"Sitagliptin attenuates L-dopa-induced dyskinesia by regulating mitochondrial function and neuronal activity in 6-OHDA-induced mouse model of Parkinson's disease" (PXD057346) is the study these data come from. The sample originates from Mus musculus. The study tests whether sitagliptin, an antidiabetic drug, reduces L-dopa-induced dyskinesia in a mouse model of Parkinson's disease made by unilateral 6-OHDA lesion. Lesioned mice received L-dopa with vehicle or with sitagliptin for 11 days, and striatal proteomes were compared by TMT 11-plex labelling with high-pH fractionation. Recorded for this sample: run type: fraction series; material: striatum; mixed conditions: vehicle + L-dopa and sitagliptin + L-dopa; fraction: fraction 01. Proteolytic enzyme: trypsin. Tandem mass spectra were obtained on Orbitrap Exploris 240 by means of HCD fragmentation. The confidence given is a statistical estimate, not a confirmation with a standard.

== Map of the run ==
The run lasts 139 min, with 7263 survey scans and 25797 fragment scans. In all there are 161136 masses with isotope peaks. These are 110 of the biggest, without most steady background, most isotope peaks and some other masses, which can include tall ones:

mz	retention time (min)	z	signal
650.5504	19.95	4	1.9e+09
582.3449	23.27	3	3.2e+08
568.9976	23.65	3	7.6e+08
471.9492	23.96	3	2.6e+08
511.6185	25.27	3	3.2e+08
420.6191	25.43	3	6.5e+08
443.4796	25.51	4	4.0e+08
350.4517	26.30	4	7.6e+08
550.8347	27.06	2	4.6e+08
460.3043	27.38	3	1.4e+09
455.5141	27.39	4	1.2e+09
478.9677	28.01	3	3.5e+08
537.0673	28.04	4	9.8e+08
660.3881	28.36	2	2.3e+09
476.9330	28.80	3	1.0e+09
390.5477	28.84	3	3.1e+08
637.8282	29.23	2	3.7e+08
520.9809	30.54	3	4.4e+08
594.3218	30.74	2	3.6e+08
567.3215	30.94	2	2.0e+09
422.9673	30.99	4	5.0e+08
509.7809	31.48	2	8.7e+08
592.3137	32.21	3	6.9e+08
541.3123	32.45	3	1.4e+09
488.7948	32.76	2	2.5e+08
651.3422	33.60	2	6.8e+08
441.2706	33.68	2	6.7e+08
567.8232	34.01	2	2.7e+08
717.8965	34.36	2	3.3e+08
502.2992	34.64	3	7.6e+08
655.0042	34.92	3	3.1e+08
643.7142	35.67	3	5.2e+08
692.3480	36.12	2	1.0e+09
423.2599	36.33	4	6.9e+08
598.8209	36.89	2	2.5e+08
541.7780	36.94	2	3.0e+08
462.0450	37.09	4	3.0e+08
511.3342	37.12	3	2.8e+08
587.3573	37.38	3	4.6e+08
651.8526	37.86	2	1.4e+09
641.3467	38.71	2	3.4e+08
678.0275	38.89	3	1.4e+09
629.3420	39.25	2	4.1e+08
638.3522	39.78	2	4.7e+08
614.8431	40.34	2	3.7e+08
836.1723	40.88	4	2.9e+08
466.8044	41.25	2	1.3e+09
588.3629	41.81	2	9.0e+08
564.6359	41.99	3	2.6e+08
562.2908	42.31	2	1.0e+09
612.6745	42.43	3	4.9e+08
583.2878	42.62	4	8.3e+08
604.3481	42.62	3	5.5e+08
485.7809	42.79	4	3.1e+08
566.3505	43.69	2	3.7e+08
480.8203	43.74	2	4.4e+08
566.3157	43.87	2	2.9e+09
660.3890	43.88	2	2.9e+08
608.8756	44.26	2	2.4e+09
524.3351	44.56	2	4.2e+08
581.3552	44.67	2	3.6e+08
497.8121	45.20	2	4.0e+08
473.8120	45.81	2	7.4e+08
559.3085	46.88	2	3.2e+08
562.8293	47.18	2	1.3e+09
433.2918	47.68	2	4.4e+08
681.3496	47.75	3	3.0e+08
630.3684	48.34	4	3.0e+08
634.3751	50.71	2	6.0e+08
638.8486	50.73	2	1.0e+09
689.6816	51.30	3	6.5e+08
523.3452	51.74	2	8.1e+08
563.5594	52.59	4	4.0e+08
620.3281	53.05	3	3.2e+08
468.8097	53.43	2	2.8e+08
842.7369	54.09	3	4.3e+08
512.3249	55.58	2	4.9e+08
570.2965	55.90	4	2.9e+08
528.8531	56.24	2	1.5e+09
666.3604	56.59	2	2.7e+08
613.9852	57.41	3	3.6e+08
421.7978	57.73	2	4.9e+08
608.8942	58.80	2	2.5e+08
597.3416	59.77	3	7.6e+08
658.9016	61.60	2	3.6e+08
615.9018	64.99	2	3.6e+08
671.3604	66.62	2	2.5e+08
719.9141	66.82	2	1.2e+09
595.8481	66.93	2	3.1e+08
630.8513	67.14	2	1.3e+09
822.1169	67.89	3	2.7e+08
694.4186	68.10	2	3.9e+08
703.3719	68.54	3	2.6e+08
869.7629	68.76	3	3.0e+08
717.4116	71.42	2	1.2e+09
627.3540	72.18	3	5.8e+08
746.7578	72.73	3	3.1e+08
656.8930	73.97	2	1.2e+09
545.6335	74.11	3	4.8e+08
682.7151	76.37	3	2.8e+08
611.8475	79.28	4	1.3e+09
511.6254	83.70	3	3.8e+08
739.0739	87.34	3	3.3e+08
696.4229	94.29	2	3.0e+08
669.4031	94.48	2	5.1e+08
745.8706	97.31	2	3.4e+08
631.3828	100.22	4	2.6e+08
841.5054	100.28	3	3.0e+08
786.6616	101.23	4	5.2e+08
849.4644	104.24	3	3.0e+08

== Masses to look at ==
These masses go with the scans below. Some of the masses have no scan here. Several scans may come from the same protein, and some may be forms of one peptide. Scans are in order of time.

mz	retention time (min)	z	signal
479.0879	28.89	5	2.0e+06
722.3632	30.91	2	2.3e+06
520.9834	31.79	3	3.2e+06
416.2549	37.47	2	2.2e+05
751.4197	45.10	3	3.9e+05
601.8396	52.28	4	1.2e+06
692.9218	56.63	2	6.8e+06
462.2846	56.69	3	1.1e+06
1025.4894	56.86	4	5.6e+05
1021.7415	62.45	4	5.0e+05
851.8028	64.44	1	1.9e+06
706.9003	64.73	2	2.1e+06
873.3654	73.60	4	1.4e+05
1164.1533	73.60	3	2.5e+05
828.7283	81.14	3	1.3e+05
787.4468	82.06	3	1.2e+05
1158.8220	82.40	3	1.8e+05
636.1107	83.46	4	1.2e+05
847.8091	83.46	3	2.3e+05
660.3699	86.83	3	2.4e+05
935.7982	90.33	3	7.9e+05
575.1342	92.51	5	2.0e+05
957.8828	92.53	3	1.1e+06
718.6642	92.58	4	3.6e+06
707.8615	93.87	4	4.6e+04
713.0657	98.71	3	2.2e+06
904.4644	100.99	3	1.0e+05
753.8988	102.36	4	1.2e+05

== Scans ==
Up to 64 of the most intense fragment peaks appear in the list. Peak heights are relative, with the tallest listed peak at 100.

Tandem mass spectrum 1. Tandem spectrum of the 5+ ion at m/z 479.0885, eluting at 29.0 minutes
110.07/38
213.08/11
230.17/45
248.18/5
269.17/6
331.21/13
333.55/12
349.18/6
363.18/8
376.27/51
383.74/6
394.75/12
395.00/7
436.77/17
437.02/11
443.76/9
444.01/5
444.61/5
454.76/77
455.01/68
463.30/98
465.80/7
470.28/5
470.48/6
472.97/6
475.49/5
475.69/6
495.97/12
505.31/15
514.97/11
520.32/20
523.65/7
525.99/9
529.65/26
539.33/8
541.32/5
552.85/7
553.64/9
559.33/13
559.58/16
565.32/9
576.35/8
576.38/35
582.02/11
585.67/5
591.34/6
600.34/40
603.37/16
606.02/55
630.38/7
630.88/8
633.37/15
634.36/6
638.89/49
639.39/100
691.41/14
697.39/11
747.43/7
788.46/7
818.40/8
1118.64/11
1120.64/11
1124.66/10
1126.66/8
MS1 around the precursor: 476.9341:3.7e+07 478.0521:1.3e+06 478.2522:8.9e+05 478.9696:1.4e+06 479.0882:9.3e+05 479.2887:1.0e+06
Leading candidate: (+229.16)-K(+229.16)GPTRPPRPGTPDLSK(+229.16) (prob. 90%)
Protein: WD repeat-containing protein 7 (Wdr7, Q920I9)
Peaks accounted for: 230.17 = tag ion, 333.55 = b5^3+, 376.27 = y1, 463.30 = y2, 475.49 = prec-H2O^5+, 475.69 = prec-NH3^5+, 576.38 = y3, 591.34 = y9-H2O^2+, 600.34 = y9^2+, 606.02 = b13^3+, 691.41 = y4, 697.39 = y11^2+, 788.46 = y5

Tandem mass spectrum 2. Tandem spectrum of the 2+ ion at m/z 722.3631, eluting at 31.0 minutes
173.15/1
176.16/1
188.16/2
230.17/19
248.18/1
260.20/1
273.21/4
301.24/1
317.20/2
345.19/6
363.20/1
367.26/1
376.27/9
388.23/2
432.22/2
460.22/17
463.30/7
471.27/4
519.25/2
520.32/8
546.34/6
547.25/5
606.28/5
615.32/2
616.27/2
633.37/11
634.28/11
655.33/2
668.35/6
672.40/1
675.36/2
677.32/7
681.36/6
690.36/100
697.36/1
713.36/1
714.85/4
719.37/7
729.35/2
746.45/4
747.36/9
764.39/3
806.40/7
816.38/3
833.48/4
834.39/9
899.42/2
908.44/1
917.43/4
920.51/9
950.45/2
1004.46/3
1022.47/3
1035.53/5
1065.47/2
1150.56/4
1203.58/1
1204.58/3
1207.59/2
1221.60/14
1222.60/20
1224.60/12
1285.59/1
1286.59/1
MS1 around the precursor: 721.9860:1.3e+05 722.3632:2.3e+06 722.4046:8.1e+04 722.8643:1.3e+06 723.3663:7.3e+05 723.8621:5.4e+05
Leading candidate: (+229.16)-DDSSLSM(+15.99)SK(+229.16) (prob. 99%)
Protein: Oxysterol-binding protein-related protein 8 (Osbpl8, B9EJ86)
Peaks accounted for: 230.17 = tag ion, 317.20 = a1, 345.19 = b1, 376.27 = y1, 432.22 = a2, 460.22 = b2, 463.30 = y2, 519.25 = a3, 546.34 = y3-CH4SO, 547.25 = b3, 606.28 = a4, 616.27 = b4-H2O, 633.37 = y4-CH4SO, 634.28 = b4, 690.36 = prec-CH4SO^2+, 697.36 = y4, 713.36 = prec-H2O^2+, 719.37 = a5, 729.35 = b5-H2O, 746.45 = y5-CH4SO, 747.36 = b5, 806.40 = a6, 816.38 = b6-H2O, 833.48 = y6-CH4SO, 834.39 = b6, 917.43 = b7-CH4SO, 920.51 = y7-CH4SO, 1004.46 = b8-CH4SO, 1035.53 = y8-CH4SO

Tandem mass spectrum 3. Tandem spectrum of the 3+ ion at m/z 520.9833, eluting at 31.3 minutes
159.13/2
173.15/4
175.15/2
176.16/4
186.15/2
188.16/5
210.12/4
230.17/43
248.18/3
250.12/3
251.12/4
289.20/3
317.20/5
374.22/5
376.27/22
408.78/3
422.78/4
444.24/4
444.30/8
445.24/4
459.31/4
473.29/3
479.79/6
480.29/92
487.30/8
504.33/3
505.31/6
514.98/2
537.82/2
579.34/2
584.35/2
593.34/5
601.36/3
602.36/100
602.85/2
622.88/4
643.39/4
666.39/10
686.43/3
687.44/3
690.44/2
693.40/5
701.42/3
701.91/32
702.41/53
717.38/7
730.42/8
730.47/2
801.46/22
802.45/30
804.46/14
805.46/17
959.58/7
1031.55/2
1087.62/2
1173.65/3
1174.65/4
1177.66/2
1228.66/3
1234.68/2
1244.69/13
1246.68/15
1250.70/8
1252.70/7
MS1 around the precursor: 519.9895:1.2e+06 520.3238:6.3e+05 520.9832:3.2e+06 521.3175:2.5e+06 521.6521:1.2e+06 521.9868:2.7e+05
Leading candidate: (+229.16)-SGLK(+229.16)DPEK(+229.16) (prob. 99%)
Protein: D-beta-hydroxybutyrate dehydrogenase, mitochondrial (Bdh1, Q80XN0)
Peaks accounted for: 230.17 = tag ion, 289.20 = a1, 317.20 = b1, 374.22 = b2, 376.27 = y1, 422.78 = b4^2+, 459.31 = a3, 473.29 = int K(+229.16)D, 480.29 = b5^2+, 487.30 = b3, 505.31 = y2, 514.98 = prec-H2O^3+, 537.82 = y5^2+, 584.35 = y3-H2O, 593.34 = b7^2+, 602.36 = y3, 622.88 = y7^2+, 643.39 = int GLK(+229.16)D, 717.38 = y4, 959.58 = b5

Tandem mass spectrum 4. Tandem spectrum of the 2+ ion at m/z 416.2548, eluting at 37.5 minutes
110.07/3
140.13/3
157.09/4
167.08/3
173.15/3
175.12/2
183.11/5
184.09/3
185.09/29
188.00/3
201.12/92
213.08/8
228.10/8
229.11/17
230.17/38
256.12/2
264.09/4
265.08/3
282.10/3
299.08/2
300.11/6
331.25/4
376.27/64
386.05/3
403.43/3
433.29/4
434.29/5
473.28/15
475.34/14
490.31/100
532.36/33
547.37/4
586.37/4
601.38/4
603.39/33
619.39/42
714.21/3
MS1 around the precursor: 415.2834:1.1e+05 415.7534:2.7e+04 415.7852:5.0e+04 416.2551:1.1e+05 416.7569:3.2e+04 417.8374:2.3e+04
Leading candidate: unassigned

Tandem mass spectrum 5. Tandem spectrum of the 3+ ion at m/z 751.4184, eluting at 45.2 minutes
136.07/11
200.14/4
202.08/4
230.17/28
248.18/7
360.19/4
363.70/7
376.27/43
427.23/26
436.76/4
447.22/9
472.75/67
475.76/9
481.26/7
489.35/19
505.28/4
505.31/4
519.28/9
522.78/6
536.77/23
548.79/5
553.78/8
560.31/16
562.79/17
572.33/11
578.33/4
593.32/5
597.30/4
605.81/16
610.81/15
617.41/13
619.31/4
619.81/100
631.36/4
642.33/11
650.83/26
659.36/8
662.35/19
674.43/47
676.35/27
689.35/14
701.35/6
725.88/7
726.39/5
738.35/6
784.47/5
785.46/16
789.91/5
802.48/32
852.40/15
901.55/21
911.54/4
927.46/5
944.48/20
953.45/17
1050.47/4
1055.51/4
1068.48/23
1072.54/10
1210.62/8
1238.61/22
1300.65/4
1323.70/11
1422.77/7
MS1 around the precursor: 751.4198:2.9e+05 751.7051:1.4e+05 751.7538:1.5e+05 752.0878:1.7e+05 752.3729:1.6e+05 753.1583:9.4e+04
Leading candidate: (+229.16)-ARDSPPPSSNIVQGQIK(+229.16) (prob. 99%)
Protein: WD repeat-containing protein 7 (Wdr7, Q920I9)
Peaks accounted for: 202.08 = int SN, 230.17 = tag ion, 376.27 = y1, 427.23 = b6^2+, 475.76 = b7^2+, 489.35 = y2, 519.28 = b8^2+, 553.78 = b9-H2O^2+, 562.79 = b9^2+, 572.33 = b3, 610.81 = b10-H2O^2+, 617.41 = y3, 619.81 = b10^2+, 631.36 = a4, 642.33 = b4-NH3, 659.36 = b4, 674.43 = y4, 676.35 = b11^2+, 725.88 = b12^2+, 785.46 = y5-NH3, 789.91 = b13^2+, 802.48 = y5, 901.55 = y6, 1210.62 = a10, 1238.61 = b10
Likely co-fragmented peptide: (+229.16)-RIEGSGDQIDTYELSGGAR [z=3] - 360.19 = y4, 447.22 = y5, 560.31 = y6, 689.35 = y7, 852.40 = y8, 944.48 = b7, 953.45 = y9, 1068.48 = y10, 1072.54 = b8, 1300.65 = b10

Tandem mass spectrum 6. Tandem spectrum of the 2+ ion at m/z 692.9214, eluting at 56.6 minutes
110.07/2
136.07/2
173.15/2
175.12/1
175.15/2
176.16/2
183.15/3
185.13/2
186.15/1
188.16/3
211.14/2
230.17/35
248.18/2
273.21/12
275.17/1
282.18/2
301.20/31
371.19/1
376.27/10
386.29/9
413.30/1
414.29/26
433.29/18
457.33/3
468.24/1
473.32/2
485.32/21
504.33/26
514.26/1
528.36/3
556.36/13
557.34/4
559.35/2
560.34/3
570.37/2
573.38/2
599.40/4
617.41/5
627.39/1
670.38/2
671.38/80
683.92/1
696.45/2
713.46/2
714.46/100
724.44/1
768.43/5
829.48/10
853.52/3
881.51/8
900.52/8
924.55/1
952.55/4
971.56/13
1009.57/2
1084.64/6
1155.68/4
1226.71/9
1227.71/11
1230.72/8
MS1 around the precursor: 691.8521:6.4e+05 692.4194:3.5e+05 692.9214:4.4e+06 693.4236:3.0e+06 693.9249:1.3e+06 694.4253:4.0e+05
Leading candidate: (+229.16)-AIAADPIAGK(+229.16) (prob. 99%)
Protein: Low-density lipoprotein receptor-related protein 1B (Lrp1b, Q9JI18)
Peaks accounted for: 183.15 = int PI-CO, 185.13 = int IA, 211.14 = int PI, 230.17 = tag ion, 273.21 = a1, 282.18 = int PIA, 301.20 = b1, 371.19 = int IAAD, 376.27 = y1, 386.29 = a2, 414.29 = b2, 433.29 = y2, 457.33 = a3, 485.32 = b3, 504.33 = y3, 528.36 = a4, 556.36 = b4, 599.40 = y4-H2O, 617.41 = y4, 671.38 = b5, 683.92 = prec-H2O^2+, 714.46 = y5, 768.43 = b6, 829.48 = y6, 853.52 = a7, 881.51 = b7, 900.52 = y7, 924.55 = a8, 952.55 = b8, 971.56 = y8, 1009.57 = b9, 1084.64 = y9

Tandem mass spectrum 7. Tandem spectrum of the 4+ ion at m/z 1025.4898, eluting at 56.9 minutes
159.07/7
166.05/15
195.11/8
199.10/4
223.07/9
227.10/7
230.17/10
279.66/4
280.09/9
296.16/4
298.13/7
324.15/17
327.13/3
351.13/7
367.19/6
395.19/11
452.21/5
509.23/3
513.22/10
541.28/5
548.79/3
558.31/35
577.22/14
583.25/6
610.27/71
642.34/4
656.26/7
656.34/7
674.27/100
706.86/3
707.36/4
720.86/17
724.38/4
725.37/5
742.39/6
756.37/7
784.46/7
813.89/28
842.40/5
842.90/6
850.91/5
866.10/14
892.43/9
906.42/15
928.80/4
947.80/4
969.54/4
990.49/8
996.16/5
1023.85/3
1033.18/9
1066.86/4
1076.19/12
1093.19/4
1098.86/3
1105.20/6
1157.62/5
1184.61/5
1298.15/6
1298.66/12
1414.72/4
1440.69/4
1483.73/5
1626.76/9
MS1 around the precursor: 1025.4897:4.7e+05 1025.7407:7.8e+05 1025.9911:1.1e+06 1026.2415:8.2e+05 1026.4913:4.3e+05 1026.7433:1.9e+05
Leading candidate: (+229.16)-GRDPSPGLSSQEAN(+0.98)GQPTK(+229.16)LDTSGQQESLPPEAGGM(+15.99) (prob. 90%)
Protein: RELT-like protein 2 (Rell2, Q8BRJ3)
Peaks accounted for: 159.07 = y2-CH4SO, 166.05 = y1, 195.11 = int PP, 199.10 = int PT, 223.07 = y2, 227.10 = int PE, 230.17 = tag ion, 279.66 = b3^2+, 280.09 = y3, 298.13 = int PEA, 324.15 = int PPE, 351.13 = y4, 395.19 = int PPEA, 452.21 = int PPEAG, 509.23 = int PPEAGG, 513.22 = y6-CH4SO, 541.28 = b3-NH3, 548.79 = b9^2+, 558.31 = b3, 577.22 = y6, 610.27 = y7-CH4SO, 656.26 = y7-H2O, 656.34 = b11^2+, 674.27 = y7, 720.86 = b12^2+, 724.38 = b5-H2O, 725.37 = b5-NH3, 742.39 = b5, 756.37 = b13^2+, 784.46 = int PTK(+229.16)LD, 813.89 = b14^2+, 842.40 = b15^2+, 842.90 = b15^2+ iso1, 906.42 = b16^2+, 1298.15 = b21^2+, 1298.66 = b21^2+ iso1, 1440.69 = b12, 1626.76 = b14

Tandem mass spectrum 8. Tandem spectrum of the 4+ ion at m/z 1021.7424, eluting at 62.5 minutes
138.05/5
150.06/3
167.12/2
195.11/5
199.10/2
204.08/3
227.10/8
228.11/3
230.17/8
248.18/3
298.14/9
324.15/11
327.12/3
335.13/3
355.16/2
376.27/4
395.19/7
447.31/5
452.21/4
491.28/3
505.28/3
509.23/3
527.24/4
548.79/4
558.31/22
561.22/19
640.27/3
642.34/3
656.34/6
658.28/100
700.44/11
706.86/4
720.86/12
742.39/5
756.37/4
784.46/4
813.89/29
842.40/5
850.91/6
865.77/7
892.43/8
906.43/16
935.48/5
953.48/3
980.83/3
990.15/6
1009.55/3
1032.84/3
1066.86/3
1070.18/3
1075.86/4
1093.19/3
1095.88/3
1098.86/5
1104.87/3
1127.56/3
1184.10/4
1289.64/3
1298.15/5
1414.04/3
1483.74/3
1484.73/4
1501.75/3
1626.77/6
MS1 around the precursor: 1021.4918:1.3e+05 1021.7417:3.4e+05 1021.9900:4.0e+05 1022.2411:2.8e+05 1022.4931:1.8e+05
Leading candidate: (+229.16)-GRDPSPGLSSQEAN(+0.98)GQPTK(+229.16)LDTSGQQESLPPEAGGM as its M+1 isotope (prob. 90%)
Protein: RELT-like protein 2 (Rell2, Q8BRJ3)
Peaks accounted for: 150.06 = y1, 167.12 = int PP-CO, 195.11 = int PP, 199.10 = int PT, 227.10 = int PE, 228.11 = int PE iso1, 230.17 = tag ion, 298.14 = int PEA, 324.15 = int PPE, 335.13 = y4, 355.16 = int PEAG, 395.19 = int PPEA, 452.21 = int PPEAG, 505.28 = b8^2+, 509.23 = int PPEAGG, 548.79 = b9^2+, 558.31 = b3, 561.22 = y6, 640.27 = y7-H2O, 656.34 = b11^2+, 658.28 = y7, 720.86 = b12^2+, 742.39 = b5, 756.37 = b13^2+, 784.46 = int PTK(+229.16)LD, 813.89 = b14^2+, 842.40 = b15^2+, 865.77 = b21^3+, 906.43 = b16^2+, 990.15 = b25^3+, 1009.55 = b8, 1032.84 = b26^3+, 1075.86 = b27^3+, 1104.87 = b28^3+, 1127.56 = y20-H2O^2+, 1184.10 = b19^2+, 1289.64 = b21-NH3^2+, 1298.15 = b21^2+, 1484.73 = b25^2+, 1626.77 = b14

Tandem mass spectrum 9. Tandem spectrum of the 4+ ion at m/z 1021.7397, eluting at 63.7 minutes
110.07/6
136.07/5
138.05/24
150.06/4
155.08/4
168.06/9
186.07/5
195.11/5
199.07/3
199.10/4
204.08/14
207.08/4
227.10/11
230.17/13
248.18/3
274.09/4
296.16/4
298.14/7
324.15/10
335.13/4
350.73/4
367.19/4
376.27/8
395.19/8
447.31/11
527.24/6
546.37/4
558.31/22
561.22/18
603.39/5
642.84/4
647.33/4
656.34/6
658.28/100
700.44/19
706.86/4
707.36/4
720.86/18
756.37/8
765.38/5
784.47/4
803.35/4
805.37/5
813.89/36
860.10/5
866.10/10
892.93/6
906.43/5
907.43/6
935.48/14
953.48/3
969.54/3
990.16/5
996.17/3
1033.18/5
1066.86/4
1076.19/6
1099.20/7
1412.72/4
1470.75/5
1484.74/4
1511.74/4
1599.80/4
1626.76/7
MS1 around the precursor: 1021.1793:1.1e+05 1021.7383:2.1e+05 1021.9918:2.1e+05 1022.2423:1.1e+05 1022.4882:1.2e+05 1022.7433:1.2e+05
Leading candidate: (+229.16)-GRDPSPGLSSQEAN(+0.98)GQPTK(+229.16)LDTSGQQESLPPEAGGM as its M+1 isotope (prob. 80%); or (+229.16)-GRDPSPGLSSQEAN(+0.98)GQPTK(+229.16)LDTSGQQ(+0.98)ESLPPEAGGM (prob. 5%)
Either deamidation, or the instrument picked a heavier isotope.
Protein: RELT-like protein 2 (Rell2, Q8BRJ3)
Fragments explained for the first candidate: 150.06 = y1, 155.08 = int PG, 195.11 = int PP, 199.10 = int PT, 207.08 = y2, 227.10 = int PE, 230.17 = tag ion, 298.14 = int PEA, 324.15 = int PPE, 335.13 = y4, 395.19 = int PPEA, 558.31 = b3, 561.22 = y6, 647.33 = b11-H2O^2+, 656.34 = b11^2+, 658.28 = y7, 720.86 = b12^2+, 756.37 = b13^2+, 784.47 = int PTK(+229.16)LD, 805.37 = b14-NH3^2+, 813.89 = b14^2+, 906.43 = b16^2+, 990.16 = b25^3+, 1484.74 = b25^2+, 1511.74 = b13, 1626.76 = b14

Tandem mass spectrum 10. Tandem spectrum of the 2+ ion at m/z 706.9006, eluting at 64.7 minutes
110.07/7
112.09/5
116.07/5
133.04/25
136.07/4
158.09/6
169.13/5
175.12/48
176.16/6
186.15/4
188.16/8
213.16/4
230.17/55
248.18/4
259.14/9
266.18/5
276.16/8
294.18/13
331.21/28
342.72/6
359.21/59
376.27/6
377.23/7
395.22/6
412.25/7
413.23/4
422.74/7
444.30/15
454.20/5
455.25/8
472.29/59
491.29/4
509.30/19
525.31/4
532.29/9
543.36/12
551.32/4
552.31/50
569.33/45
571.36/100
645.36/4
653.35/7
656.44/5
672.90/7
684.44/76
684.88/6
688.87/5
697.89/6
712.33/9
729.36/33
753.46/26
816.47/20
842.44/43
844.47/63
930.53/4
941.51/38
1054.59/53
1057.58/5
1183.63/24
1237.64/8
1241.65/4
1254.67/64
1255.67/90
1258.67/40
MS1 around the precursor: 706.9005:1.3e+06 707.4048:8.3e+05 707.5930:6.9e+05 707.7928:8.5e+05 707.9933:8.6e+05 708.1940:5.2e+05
Leading candidate: (+229.16)-ELVIC(+57.02)PPVTR (prob. 99%)
Protein: WD repeat-containing protein 7 (Wdr7, Q920I9)
Peaks accounted for: 112.09 = imm(R-NH3), 133.04 = imm(C(cam)), 158.09 = y1-NH3, 175.12 = y1, 213.16 = int LV, 230.17 = tag ion, 259.14 = y2-NH3, 276.16 = y2, 294.18 = int PPV, 331.21 = a1, 359.21 = b1, 395.22 = int PPVT, 444.30 = a2, 454.20 = int C(+57.02)PPV, 455.25 = y4-NH3, 472.29 = b2, 543.36 = a3, 551.32 = y5-H2O, 552.31 = y5-NH3, 569.33 = y5, 571.36 = b3, 656.44 = a4, 684.44 = b4, 697.89 = prec-H2O^2+, 712.33 = y6-NH3, 729.36 = y6, 816.47 = a5, 842.44 = y7, 844.47 = b5, 941.51 = y8, 1054.59 = y9

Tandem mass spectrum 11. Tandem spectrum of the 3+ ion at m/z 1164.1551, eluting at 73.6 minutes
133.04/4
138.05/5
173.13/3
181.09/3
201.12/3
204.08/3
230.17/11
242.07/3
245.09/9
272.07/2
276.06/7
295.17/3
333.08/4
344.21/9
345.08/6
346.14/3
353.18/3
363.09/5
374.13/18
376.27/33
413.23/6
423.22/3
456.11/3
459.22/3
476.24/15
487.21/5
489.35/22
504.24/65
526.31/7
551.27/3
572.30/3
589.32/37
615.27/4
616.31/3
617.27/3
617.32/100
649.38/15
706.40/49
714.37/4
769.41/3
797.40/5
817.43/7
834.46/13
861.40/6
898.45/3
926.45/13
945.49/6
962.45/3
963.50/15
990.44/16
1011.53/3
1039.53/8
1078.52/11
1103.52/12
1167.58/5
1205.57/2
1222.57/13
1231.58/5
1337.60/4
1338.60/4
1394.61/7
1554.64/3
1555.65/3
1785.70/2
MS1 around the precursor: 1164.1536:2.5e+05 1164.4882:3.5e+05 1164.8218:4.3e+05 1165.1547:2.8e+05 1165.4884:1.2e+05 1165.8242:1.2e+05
Leading candidate: (+229.16)-NC(+57.02)IPM(+15.99)ELQC(+57.02)DSLDDC(+57.02)GDGSDEQGC(+57.02)LK(+229.16) (prob. 99%)
Protein: Low-density lipoprotein receptor-related protein 1B (Lrp1b, Q9JI18)
Peaks accounted for: 133.04 = imm(C(cam)), 173.13 = int SL-CO, 201.12 = int SL, 230.17 = tag ion, 245.09 = int PM(+15.99), 276.06 = int C(+57.02)D, 333.08 = int DC(+57.02)G, 344.21 = b1, 345.08 = int C(+57.02)DS-H2O, 363.09 = int C(+57.02)DS, 374.13 = int PM(+15.99)E, 376.27 = y1, 476.24 = a2, 487.21 = int IPM(+15.99)E, 489.35 = y2, 504.24 = b2, 589.32 = a3, 615.27 = int PM(+15.99)ELQ, 617.32 = b3, 649.38 = y3, 706.40 = y4, 714.37 = b4, 797.40 = b5-CH4SO, 817.43 = y5-NH3, 834.46 = y5, 861.40 = b5, 926.45 = b6-CH4SO, 945.49 = y6-H2O, 962.45 = a6, 963.50 = y6, 990.44 = b6, 1039.53 = b7-CH4SO, 1078.52 = y7, 1103.52 = b7, 1167.58 = b8-CH4SO, 1222.57 = y9, 1231.58 = b8, 1337.60 = y10, 1338.60 = y10 iso1, 1394.61 = y11, 1554.64 = y12, 1555.65 = y12 iso1

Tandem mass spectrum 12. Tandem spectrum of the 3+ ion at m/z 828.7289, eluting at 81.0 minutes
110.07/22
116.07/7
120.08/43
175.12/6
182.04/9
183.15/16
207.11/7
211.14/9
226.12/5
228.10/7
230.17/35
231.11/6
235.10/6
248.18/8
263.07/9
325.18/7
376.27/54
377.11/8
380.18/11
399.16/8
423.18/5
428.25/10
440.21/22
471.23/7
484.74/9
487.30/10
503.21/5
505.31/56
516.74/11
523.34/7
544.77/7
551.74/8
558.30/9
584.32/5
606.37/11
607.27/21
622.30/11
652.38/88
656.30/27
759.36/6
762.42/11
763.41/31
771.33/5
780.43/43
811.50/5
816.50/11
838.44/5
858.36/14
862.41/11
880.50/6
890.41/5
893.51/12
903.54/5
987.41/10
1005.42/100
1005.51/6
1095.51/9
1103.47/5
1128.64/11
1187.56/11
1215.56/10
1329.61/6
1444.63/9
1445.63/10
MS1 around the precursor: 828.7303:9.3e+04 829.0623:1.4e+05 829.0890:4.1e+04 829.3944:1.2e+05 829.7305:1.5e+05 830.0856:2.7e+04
Leading candidate: FSDTRPWDPLNDM(+15.99)IQFEK(+229.16) (prob. 99%)
Protein: Oxysterol-binding protein-related protein 8 (Osbpl8, B9EJ86)
Peaks accounted for: 120.08 = imm(F), 183.15 = int PL-CO, 207.11 = a2, 211.14 = int PL, 230.17 = tag ion, 235.10 = b2, 263.07 = int DM(+15.99), 325.18 = int PLN, 376.27 = y1, 377.11 = int NDM(+15.99), 399.16 = int PWD, 440.21 = int DPLN, 487.30 = y2-H2O, 503.21 = b8^2+, 505.31 = y2, 551.74 = b9^2+, 607.27 = b5, 652.38 = y3, 656.30 = b11-H2O^2+, 762.42 = y4-H2O, 763.41 = y4-NH3, 780.43 = y4, 862.41 = a7, 890.41 = b7, 893.51 = y5, 987.41 = b8-H2O, 1005.42 = b8, 1187.56 = a10, 1215.56 = b10, 1444.63 = b12, 1445.63 = b12 iso1

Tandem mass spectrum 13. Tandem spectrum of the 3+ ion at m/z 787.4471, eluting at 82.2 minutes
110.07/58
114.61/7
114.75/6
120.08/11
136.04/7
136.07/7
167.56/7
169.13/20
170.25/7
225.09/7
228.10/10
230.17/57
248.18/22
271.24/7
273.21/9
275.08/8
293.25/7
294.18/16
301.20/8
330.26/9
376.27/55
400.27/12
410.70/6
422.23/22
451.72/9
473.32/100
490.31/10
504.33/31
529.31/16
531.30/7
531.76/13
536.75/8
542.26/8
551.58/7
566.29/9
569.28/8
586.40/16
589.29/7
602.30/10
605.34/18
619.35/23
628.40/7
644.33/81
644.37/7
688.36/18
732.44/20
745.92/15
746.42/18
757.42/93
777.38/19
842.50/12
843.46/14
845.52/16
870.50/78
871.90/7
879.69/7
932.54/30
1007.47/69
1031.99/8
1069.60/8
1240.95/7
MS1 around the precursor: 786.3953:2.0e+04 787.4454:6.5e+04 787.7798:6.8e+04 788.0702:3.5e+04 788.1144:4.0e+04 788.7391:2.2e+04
Leading candidate: (+229.16)-AVEN(+0.98)LIPPVQHSLLDQK(+229.16) (prob. 99%)
Protein: WD repeat-containing protein 7 (Wdr7, Q920I9)
Peaks accounted for: 110.07 = imm(H), 225.09 = int HS, 230.17 = tag ion, 273.21 = a1, 294.18 = int PPV, 301.20 = b1, 376.27 = y1, 400.27 = b2, 422.23 = int PPVQ, 504.33 = y2, 529.31 = b3, 619.35 = y3, 644.33 = b4, 732.44 = y4, 745.92 = y11^2+, 746.42 = y11^2+ iso1, 757.42 = b5, 842.50 = a6, 845.52 = y5, 870.50 = b6, 932.54 = y6, 1069.60 = y7

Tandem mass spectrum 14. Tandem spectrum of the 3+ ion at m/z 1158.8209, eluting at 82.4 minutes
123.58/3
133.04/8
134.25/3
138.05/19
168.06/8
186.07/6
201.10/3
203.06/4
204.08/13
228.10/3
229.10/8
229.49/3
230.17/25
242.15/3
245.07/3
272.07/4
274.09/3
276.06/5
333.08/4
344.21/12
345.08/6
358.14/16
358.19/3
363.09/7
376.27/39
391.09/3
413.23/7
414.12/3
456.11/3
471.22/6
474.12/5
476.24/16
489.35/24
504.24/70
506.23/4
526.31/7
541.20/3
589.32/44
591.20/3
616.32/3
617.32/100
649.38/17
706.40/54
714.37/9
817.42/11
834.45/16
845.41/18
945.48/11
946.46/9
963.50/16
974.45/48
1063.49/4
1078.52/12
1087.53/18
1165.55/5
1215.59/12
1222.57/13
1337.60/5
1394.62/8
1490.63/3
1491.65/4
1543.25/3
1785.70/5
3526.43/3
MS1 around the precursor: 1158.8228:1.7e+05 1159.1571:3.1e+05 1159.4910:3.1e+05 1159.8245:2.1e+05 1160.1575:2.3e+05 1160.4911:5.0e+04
Relative to scan 11, the neutral mass is about 16.00 Da lighter. Recurring here: that scan's y3, y4, y5, y6, y7, y9, y10 and y11. Shifted by that mass: that scan's b5 to 845.41, b6 to 974.45, b7 to 1087.53, b8 to 1215.59.
Leading candidate: (+229.16)-NC(+57.02)IPMELQC(+57.02)DSLDDC(+57.02)GDGSDEQGC(+57.02)LK(+229.16) (prob. 99%)
Protein: Low-density lipoprotein receptor-related protein 1B (Lrp1b, Q9JI18)
Peaks accounted for: 133.04 = imm(C(cam)), 201.10 = int PM-CO, 203.06 = int DS, 229.10 = int PM, 230.17 = tag ion, 242.15 = int LQ, 245.07 = int DE, 276.06 = int C(+57.02)D, 333.08 = int DC(+57.02)G, 344.21 = b1, 345.08 = int C(+57.02)DS-H2O, 358.14 = int PME, 363.09 = int C(+57.02)DS, 376.27 = y1, 391.09 = int DDC(+57.02), 471.22 = int IPME, 476.24 = a2, 489.35 = y2, 504.24 = b2, 589.32 = a3, 617.32 = b3, 649.38 = y3, 706.40 = y4, 714.37 = b4, 817.42 = y5-NH3, 834.45 = y5, 845.41 = b5, 945.48 = y6-H2O, 963.50 = y6, 974.45 = b6, 1078.52 = y7, 1087.53 = b7, 1165.55 = y8, 1215.59 = b8, 1222.57 = y9, 1337.60 = y10, 1394.62 = y11, 1490.63 = b10, 1491.65 = b10 iso1

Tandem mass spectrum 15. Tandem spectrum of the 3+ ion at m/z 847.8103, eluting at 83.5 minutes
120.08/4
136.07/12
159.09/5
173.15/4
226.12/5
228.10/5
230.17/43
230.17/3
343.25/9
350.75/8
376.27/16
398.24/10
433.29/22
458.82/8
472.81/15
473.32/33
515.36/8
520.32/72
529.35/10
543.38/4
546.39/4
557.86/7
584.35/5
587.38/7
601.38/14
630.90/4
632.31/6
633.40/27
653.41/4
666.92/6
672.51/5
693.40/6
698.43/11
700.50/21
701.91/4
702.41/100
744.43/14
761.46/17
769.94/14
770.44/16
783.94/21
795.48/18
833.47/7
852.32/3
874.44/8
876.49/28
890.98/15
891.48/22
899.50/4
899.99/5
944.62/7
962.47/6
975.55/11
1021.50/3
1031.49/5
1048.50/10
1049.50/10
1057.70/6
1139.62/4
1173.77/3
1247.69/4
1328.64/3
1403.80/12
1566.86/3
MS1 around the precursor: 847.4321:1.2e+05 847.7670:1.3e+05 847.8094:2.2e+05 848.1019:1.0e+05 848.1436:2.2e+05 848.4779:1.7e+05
Leading candidate: (+229.16)-LK(+229.16)PFLGSSDYVN(+0.98)QISGK(+229.16) (prob. 99%)
Protein: Oxysterol-binding protein-related protein 8 (Osbpl8, B9EJ86)
Peaks accounted for: 120.08 = imm(F), 136.07 = imm(Y), 230.17 = tag ion, 343.25 = b1, 350.75 = b2^2+, 376.27 = y1, 433.29 = y2, 472.81 = b4^2+, 520.32 = y3, 529.35 = b5^2+, 557.86 = b6^2+, 601.38 = b7^2+, 633.40 = y4, 672.51 = a2, 693.40 = b9-H2O^2+, 700.50 = b2, 702.41 = b9^2+, 744.43 = y5-NH3, 761.46 = y5, 783.94 = b10^2+, 833.47 = b11^2+, 876.49 = y6, 890.98 = b12^2+, 891.48 = b12^2+ iso1, 944.62 = b4, 975.55 = y7, 1057.70 = b5, 1403.80 = b9, 1566.86 = b10

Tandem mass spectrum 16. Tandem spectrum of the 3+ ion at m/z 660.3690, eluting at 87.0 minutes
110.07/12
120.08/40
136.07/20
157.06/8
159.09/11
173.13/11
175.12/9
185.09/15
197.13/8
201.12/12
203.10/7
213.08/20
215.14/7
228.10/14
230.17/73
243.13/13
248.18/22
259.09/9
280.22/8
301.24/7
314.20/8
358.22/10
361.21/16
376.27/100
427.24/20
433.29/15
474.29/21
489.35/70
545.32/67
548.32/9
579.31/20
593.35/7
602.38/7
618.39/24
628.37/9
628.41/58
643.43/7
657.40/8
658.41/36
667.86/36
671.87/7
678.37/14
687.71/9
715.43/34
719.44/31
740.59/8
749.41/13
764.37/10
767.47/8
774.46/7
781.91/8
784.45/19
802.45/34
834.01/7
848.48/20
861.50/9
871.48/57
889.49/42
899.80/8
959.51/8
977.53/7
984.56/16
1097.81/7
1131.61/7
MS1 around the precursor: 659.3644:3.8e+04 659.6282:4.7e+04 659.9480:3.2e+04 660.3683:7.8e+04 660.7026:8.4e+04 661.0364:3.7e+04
Leading candidate: (+229.16)-MIALGSSLEETEIK(+229.16) (prob. 99%)
Protein: Myosin phosphatase Rho-interacting protein (Mprip, Q5SWZ5)
Peaks accounted for: 173.13 = int SL-CO, 201.12 = int SL, 215.14 = int LE-CO, 230.17 = tag ion, 243.13 = int LE, 259.09 = int EE, 361.21 = b1, 376.27 = y1, 474.29 = b2, 489.35 = y2, 545.32 = b3, 618.39 = y3, 658.41 = b4, 715.43 = b5, 719.44 = y4, 774.46 = a6, 784.45 = b6-H2O, 802.45 = b6, 848.48 = y5, 861.50 = a7, 871.48 = b7-H2O, 889.49 = b7, 959.51 = y6-H2O, 977.53 = y6, 984.56 = b8-H2O, 1131.61 = b9
Likely co-fragmented peptide: (+229.16)-FAMVAPDVQIEDGK(+229.16) [z=3] - 433.29 = y2, 548.32 = y3, 579.31 = b3, 678.37 = b4, 749.41 = b5

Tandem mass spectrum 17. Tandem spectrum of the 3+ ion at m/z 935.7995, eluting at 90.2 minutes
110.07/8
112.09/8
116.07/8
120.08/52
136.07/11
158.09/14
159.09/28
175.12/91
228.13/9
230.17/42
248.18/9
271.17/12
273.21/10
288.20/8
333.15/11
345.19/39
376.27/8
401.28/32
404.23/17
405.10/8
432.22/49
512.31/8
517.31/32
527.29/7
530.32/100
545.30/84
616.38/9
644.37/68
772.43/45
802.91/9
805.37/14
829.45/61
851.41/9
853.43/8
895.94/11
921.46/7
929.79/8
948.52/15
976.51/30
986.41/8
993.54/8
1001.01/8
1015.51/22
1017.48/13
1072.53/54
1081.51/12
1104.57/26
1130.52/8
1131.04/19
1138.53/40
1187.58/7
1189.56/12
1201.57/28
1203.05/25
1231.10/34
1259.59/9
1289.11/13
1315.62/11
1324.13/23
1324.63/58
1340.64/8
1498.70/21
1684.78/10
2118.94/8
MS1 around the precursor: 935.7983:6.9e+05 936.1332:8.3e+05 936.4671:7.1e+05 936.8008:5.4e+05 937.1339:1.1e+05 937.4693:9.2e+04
Leading candidate: (+229.16)-DSIVQGFQWGTREGPLC(+57.02)DELIR (prob. 99%)
Protein: 116 kDa U5 small nuclear ribonucleoprotein component (Eftud2, O08810)
Peaks accounted for: 112.09 = imm(R-NH3), 120.08 = imm(F), 158.09 = y1-NH3, 159.09 = imm(W), 175.12 = y1, 228.13 = int VQ, 230.17 = tag ion, 271.17 = y2-NH3, 288.20 = y2, 333.15 = int QGF, 345.19 = b1, 401.28 = y3, 404.23 = a2, 405.10 = int C(+57.02)DE, 432.22 = b2, 512.31 = y4-H2O, 517.31 = a3, 527.29 = b3-H2O, 530.32 = y4, 545.30 = b3, 616.38 = a4, 644.37 = b4, 772.43 = b5, 802.91 = b12^2+, 805.37 = y6, 829.45 = b6, 851.41 = y14^2+, 895.94 = b14^2+, 929.79 = prec-H2O^3+, 948.52 = a7, 976.51 = b7, 1001.01 = b16^2+, 1015.51 = y8, 1017.48 = y17^2+, 1072.53 = y9, 1081.51 = y18^2+, 1104.57 = b8, 1131.04 = y19^2+, 1138.53 = b18^2+, 1187.58 = y20^2+, 1201.57 = y10, 1203.05 = b19^2+, 1231.10 = y21^2+, 1259.59 = b20^2+, 1340.64 = y11-NH3, 1498.70 = y13-NH3, 1684.78 = y14-NH3

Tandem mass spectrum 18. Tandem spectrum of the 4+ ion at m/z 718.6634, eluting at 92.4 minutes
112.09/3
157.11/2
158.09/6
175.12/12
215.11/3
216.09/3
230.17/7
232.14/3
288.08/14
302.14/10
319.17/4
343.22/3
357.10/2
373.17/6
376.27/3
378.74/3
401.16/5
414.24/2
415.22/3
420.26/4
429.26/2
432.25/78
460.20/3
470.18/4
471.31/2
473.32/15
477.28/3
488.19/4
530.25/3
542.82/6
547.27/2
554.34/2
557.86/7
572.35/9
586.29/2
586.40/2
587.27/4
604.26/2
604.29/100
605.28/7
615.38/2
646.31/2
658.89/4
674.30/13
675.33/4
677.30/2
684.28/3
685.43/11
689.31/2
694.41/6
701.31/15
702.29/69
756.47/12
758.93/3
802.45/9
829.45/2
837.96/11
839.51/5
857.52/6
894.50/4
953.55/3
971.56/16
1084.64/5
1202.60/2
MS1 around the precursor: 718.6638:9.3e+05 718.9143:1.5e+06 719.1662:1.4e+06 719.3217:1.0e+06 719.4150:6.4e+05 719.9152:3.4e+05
Leading candidate: (+229.16)-LQTLATNLLASEASDK(+229.16)GNLPK(+229.16) (prob. 99%)
Protein: WD repeat-containing protein 7 (Wdr7, Q920I9)
Peaks accounted for: 230.17 = tag ion, 376.27 = y1, 471.31 = b2, 473.32 = y2, 554.34 = b3-H2O, 557.86 = y6^2+, 572.35 = b3, 586.40 = y3, 615.38 = y7^2+, 658.89 = y8^2+, 685.43 = b4, 694.41 = y9^2+, 756.47 = b5, 758.93 = y10^2+, 802.45 = y11^2+, 829.45 = y12-NH3^2+, 837.96 = y12^2+, 839.51 = b6-H2O, 857.52 = b6, 894.50 = y13^2+, 953.55 = b7-H2O, 971.56 = b7, 1084.64 = b8

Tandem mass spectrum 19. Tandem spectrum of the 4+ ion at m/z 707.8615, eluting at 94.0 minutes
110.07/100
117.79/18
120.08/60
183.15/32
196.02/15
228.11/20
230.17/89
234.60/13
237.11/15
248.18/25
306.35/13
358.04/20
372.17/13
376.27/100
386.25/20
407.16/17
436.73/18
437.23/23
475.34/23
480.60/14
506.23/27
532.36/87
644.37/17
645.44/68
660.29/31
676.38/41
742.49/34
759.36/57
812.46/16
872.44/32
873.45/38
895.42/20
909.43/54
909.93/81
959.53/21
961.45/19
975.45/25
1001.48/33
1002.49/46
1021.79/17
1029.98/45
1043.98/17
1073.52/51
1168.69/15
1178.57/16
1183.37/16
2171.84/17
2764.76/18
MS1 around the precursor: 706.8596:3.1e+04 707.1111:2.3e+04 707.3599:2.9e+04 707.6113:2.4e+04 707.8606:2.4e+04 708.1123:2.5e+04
Leading candidate: (+229.16)-FGIEAFSDC(+57.02)LRYEMHPLGVK(+229.16) as its M+1 isotope (prob. 40%)
Protein: D-beta-hydroxybutyrate dehydrogenase, mitochondrial (Bdh1, Q80XN0), if the peptide is right
Peaks accounted for: 110.07 = imm(H), 120.08 = imm(F), 230.17 = tag ion, 376.27 = y1, 475.34 = y2, 532.36 = y3, 645.44 = y4, 676.38 = b4, 742.49 = y5, 909.43 = b13^2+, 909.93 = b13^2+ iso1

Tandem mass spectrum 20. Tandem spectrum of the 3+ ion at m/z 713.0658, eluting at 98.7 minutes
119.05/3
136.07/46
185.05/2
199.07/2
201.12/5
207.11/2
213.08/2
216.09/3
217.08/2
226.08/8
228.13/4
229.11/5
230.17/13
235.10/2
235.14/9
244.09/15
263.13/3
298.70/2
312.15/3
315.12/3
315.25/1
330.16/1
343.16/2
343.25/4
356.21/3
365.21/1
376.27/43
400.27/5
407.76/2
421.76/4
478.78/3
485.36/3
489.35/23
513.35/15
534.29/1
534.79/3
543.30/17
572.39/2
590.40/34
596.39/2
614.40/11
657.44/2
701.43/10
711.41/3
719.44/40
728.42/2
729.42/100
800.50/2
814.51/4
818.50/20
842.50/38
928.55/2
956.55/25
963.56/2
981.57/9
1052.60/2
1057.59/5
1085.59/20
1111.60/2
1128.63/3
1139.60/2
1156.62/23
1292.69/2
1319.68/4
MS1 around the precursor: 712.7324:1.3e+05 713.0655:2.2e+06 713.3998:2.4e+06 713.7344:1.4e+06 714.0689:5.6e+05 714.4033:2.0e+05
Leading candidate: (+229.16)-LGLTDINEAYVETLK(+229.16) (prob. 99%)
Protein: Cysteine protease ATG4B (Atg4b, Q8BGE6)
Peaks accounted for: 136.07 = imm(Y), 199.07 = int TD-H2O, 201.12 = int DI-CO, 207.11 = int AY-CO, 216.09 = int NE-CO, 217.08 = int TD, 226.08 = int NE-H2O, 228.13 = int IN, 229.11 = int DI, 230.17 = tag ion, 235.10 = int AY, 235.14 = int YV-CO, 244.09 = int NE, 263.13 = int YV, 312.15 = int LTD-H2O, 315.12 = int NEA, 315.25 = a1, 330.16 = int LTD, 343.16 = int DIN, 343.25 = b1, 376.27 = y1, 400.27 = b2, 485.36 = a3, 489.35 = y2, 513.35 = b3, 572.39 = y3-H2O, 590.40 = y3, 596.39 = b4-H2O, 614.40 = b4, 701.43 = y4-H2O, 711.41 = b5-H2O, 719.44 = y4, 729.42 = b5, 800.50 = y5-H2O, 814.51 = a6, 818.50 = y5, 842.50 = b6, 928.55 = a7, 956.55 = b7, 963.56 = y6-H2O, 981.57 = y6, 1052.60 = y7, 1057.59 = a8, 1085.59 = b8, 1128.63 = a9, 1139.60 = b9-NH3, 1156.62 = b9, 1319.68 = b10

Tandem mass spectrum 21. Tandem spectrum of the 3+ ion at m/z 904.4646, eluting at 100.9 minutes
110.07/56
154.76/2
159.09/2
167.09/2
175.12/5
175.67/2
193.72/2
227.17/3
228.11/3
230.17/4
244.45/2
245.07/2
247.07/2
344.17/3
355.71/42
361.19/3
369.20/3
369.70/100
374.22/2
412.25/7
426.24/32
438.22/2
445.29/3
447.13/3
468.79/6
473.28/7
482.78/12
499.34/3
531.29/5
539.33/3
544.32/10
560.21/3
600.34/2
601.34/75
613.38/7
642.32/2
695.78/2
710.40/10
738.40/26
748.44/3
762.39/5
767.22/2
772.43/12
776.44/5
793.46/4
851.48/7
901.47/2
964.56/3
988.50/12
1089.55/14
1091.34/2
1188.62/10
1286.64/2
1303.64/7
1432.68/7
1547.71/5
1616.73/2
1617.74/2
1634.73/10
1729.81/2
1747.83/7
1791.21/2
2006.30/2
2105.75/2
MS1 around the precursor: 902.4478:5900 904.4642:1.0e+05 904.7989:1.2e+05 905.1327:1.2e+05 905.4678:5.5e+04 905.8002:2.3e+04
Leading candidate: (+229.16)-SGVAGHLILSDEDVTSELQGLWR (prob. 99%)
Protein: Plexin-B1 (Plxnb1, Q8CJH3)
Peaks accounted for: 110.07 = imm(H), 159.09 = imm(W), 175.12 = y1, 227.17 = int LI, 230.17 = tag ion, 245.07 = int DE, 344.17 = y2-NH3, 361.19 = y2, 369.70 = b6^2+, 374.22 = b2, 412.25 = int LQGL, 426.24 = b7^2+, 445.29 = a3, 447.13 = int SDED, 473.28 = b3, 482.78 = b8^2+, 531.29 = y4, 539.33 = b9^2+, 544.32 = b4, 601.34 = b5, 642.32 = y5-NH3, 710.40 = a6, 738.40 = b6, 762.39 = b13^2+, 772.43 = y6, 851.48 = b7, 901.47 = y7, 964.56 = b8, 988.50 = y8, 1089.55 = y9, 1188.62 = y10, 1303.64 = y11, 1432.68 = y12, 1547.71 = y13, 1616.73 = y14-H2O, 1617.74 = y14-H2O iso1, 1634.73 = y14, 1729.81 = y15-H2O, 1747.83 = y15

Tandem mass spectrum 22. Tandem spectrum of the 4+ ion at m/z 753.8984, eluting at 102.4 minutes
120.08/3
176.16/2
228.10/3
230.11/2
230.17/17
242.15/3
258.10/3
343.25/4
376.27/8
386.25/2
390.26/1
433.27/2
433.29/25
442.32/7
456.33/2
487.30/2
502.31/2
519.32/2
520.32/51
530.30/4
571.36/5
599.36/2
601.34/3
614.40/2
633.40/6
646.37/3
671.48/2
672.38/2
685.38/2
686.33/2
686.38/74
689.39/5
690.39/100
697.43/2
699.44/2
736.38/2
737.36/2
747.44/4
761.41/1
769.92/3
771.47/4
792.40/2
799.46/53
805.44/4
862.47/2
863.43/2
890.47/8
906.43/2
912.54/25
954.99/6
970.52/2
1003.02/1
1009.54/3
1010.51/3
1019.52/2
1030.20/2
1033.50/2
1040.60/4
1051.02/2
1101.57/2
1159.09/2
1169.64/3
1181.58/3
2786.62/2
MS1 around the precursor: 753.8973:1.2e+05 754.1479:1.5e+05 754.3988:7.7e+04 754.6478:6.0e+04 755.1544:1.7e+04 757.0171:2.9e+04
Leading candidate: (+229.16)-LVEDLIQESM(+15.99)AK(+229.16)GDFDNLSGK(+229.16) (prob. 99%)
Protein: DnaJ homolog subfamily C member 28 (Dnajc28, Q8VCE1)
Peaks accounted for: 120.08 = imm(F), 230.11 = int QE-CO, 230.17 = tag ion, 242.15 = int IQ, 258.10 = int QE, 343.25 = b1, 376.27 = y1, 433.29 = y2, 442.32 = b2, 502.31 = y3-H2O, 520.32 = y3, 530.30 = int K(+229.16)GD, 571.36 = b3, 601.34 = int AK(+229.16)GD, 633.40 = y4, 686.38 = b4, 747.44 = y5, 761.41 = y10-NH3^2+, 769.92 = y10^2+, 771.47 = a5, 799.46 = b5, 805.44 = y11^2+, 862.47 = y6, 912.54 = b6, 1009.54 = y7, 1040.60 = b7, 1051.02 = y15^2+, 1169.64 = b8, 1181.58 = y9

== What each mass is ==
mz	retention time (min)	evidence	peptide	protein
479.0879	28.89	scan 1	(+229.16)-K(+229.16)GPTRPPRPGTPDLSK(+229.16)	Wdr7
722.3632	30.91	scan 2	(+229.16)-DDSSLSM(+15.99)SK(+229.16)	Osbpl8
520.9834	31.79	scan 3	(+229.16)-SGLK(+229.16)DPEK(+229.16)	Bdh1
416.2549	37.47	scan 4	unlabelled	-
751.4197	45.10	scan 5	(+229.16)-ARDSPPPSSNIVQGQIK(+229.16)	Wdr7
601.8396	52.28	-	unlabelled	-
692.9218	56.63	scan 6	(+229.16)-AIAADPIAGK(+229.16)	Lrp1b
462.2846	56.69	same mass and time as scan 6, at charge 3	(+229.16)-AIAADPIAGK(+229.16)	Lrp1b
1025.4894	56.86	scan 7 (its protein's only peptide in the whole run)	(+229.16)-GRDPSPGLSSQEAN(+0.98)GQPTK(+229.16)LDTSGQQESLPPEAGGM(+15.99)	Rell2 (rests on one peptide)
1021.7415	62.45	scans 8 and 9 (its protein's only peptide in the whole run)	(+229.16)-GRDPSPGLSSQEAN(+0.98)GQPTK(+229.16)LDTSGQQESLPPEAGGM as its M+1 isotope	Rell2 (rests on one peptide)
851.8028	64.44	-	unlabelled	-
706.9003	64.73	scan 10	(+229.16)-ELVIC(+57.02)PPVTR	Wdr7
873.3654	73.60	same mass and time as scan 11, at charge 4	(+229.16)-NC(+57.02)IPM(+15.99)ELQC(+57.02)DSLDDC(+57.02)GDGSDEQGC(+57.02)LK(+229.16)	Lrp1b
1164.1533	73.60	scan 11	(+229.16)-NC(+57.02)IPM(+15.99)ELQC(+57.02)DSLDDC(+57.02)GDGSDEQGC(+57.02)LK(+229.16)	Lrp1b
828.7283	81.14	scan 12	FSDTRPWDPLNDM(+15.99)IQFEK(+229.16)	Osbpl8
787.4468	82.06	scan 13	(+229.16)-AVEN(+0.98)LIPPVQHSLLDQK(+229.16)	Wdr7
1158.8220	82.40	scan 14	(+229.16)-NC(+57.02)IPMELQC(+57.02)DSLDDC(+57.02)GDGSDEQGC(+57.02)LK(+229.16)	Lrp1b
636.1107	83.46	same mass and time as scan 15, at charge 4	(+229.16)-LK(+229.16)PFLGSSDYVN(+0.98)QISGK(+229.16)	Osbpl8
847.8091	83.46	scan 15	(+229.16)-LK(+229.16)PFLGSSDYVN(+0.98)QISGK(+229.16)	Osbpl8
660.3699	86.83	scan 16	(+229.16)-MIALGSSLEETEIK(+229.16)	Mprip
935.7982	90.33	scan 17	(+229.16)-DSIVQGFQWGTREGPLC(+57.02)DELIR	Eftud2
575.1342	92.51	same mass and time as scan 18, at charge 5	(+229.16)-LQTLATNLLASEASDK(+229.16)GNLPK(+229.16)	Wdr7
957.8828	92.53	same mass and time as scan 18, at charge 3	(+229.16)-LQTLATNLLASEASDK(+229.16)GNLPK(+229.16)	Wdr7
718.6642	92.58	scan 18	(+229.16)-LQTLATNLLASEASDK(+229.16)GNLPK(+229.16)	Wdr7
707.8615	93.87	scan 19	(+229.16)-FGIEAFSDC(+57.02)LRYEMHPLGVK(+229.16) as its M+1 isotope (only a guess)	Bdh1, if the peptide is right
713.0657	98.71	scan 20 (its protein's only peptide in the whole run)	(+229.16)-LGLTDINEAYVETLK(+229.16)	Atg4b (rests on one peptide)
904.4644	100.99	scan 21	(+229.16)-SGVAGHLILSDEDVTSELQGLWR	Plxnb1
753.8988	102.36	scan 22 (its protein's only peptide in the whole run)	(+229.16)-LVEDLIQESM(+15.99)AK(+229.16)GDFDNLSGK(+229.16)	Dnajc28 (rests on one peptide)

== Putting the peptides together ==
- Scans 1, 5, 10, 13 and 18: 5 peptides of WD repeat-containing protein 7 (Wdr7, Q920I9). These scans cover residues 303-319, 322-331, 648-668 and 916-948 of its 1489 residues.
- Scans 2, 12 and 15: 3 peptides of Oxysterol-binding protein-related protein 8 (Osbpl8, B9EJ86). These scans cover residues 86-94, 608-624 and 745-762 of its 889 residues.
- Scans 6, 11 and 14: 2 peptides of Low-density lipoprotein receptor-related protein 1B (Lrp1b, Q9JI18). These scans cover residues 330-339 and 3773-3798 of its 4599 residues.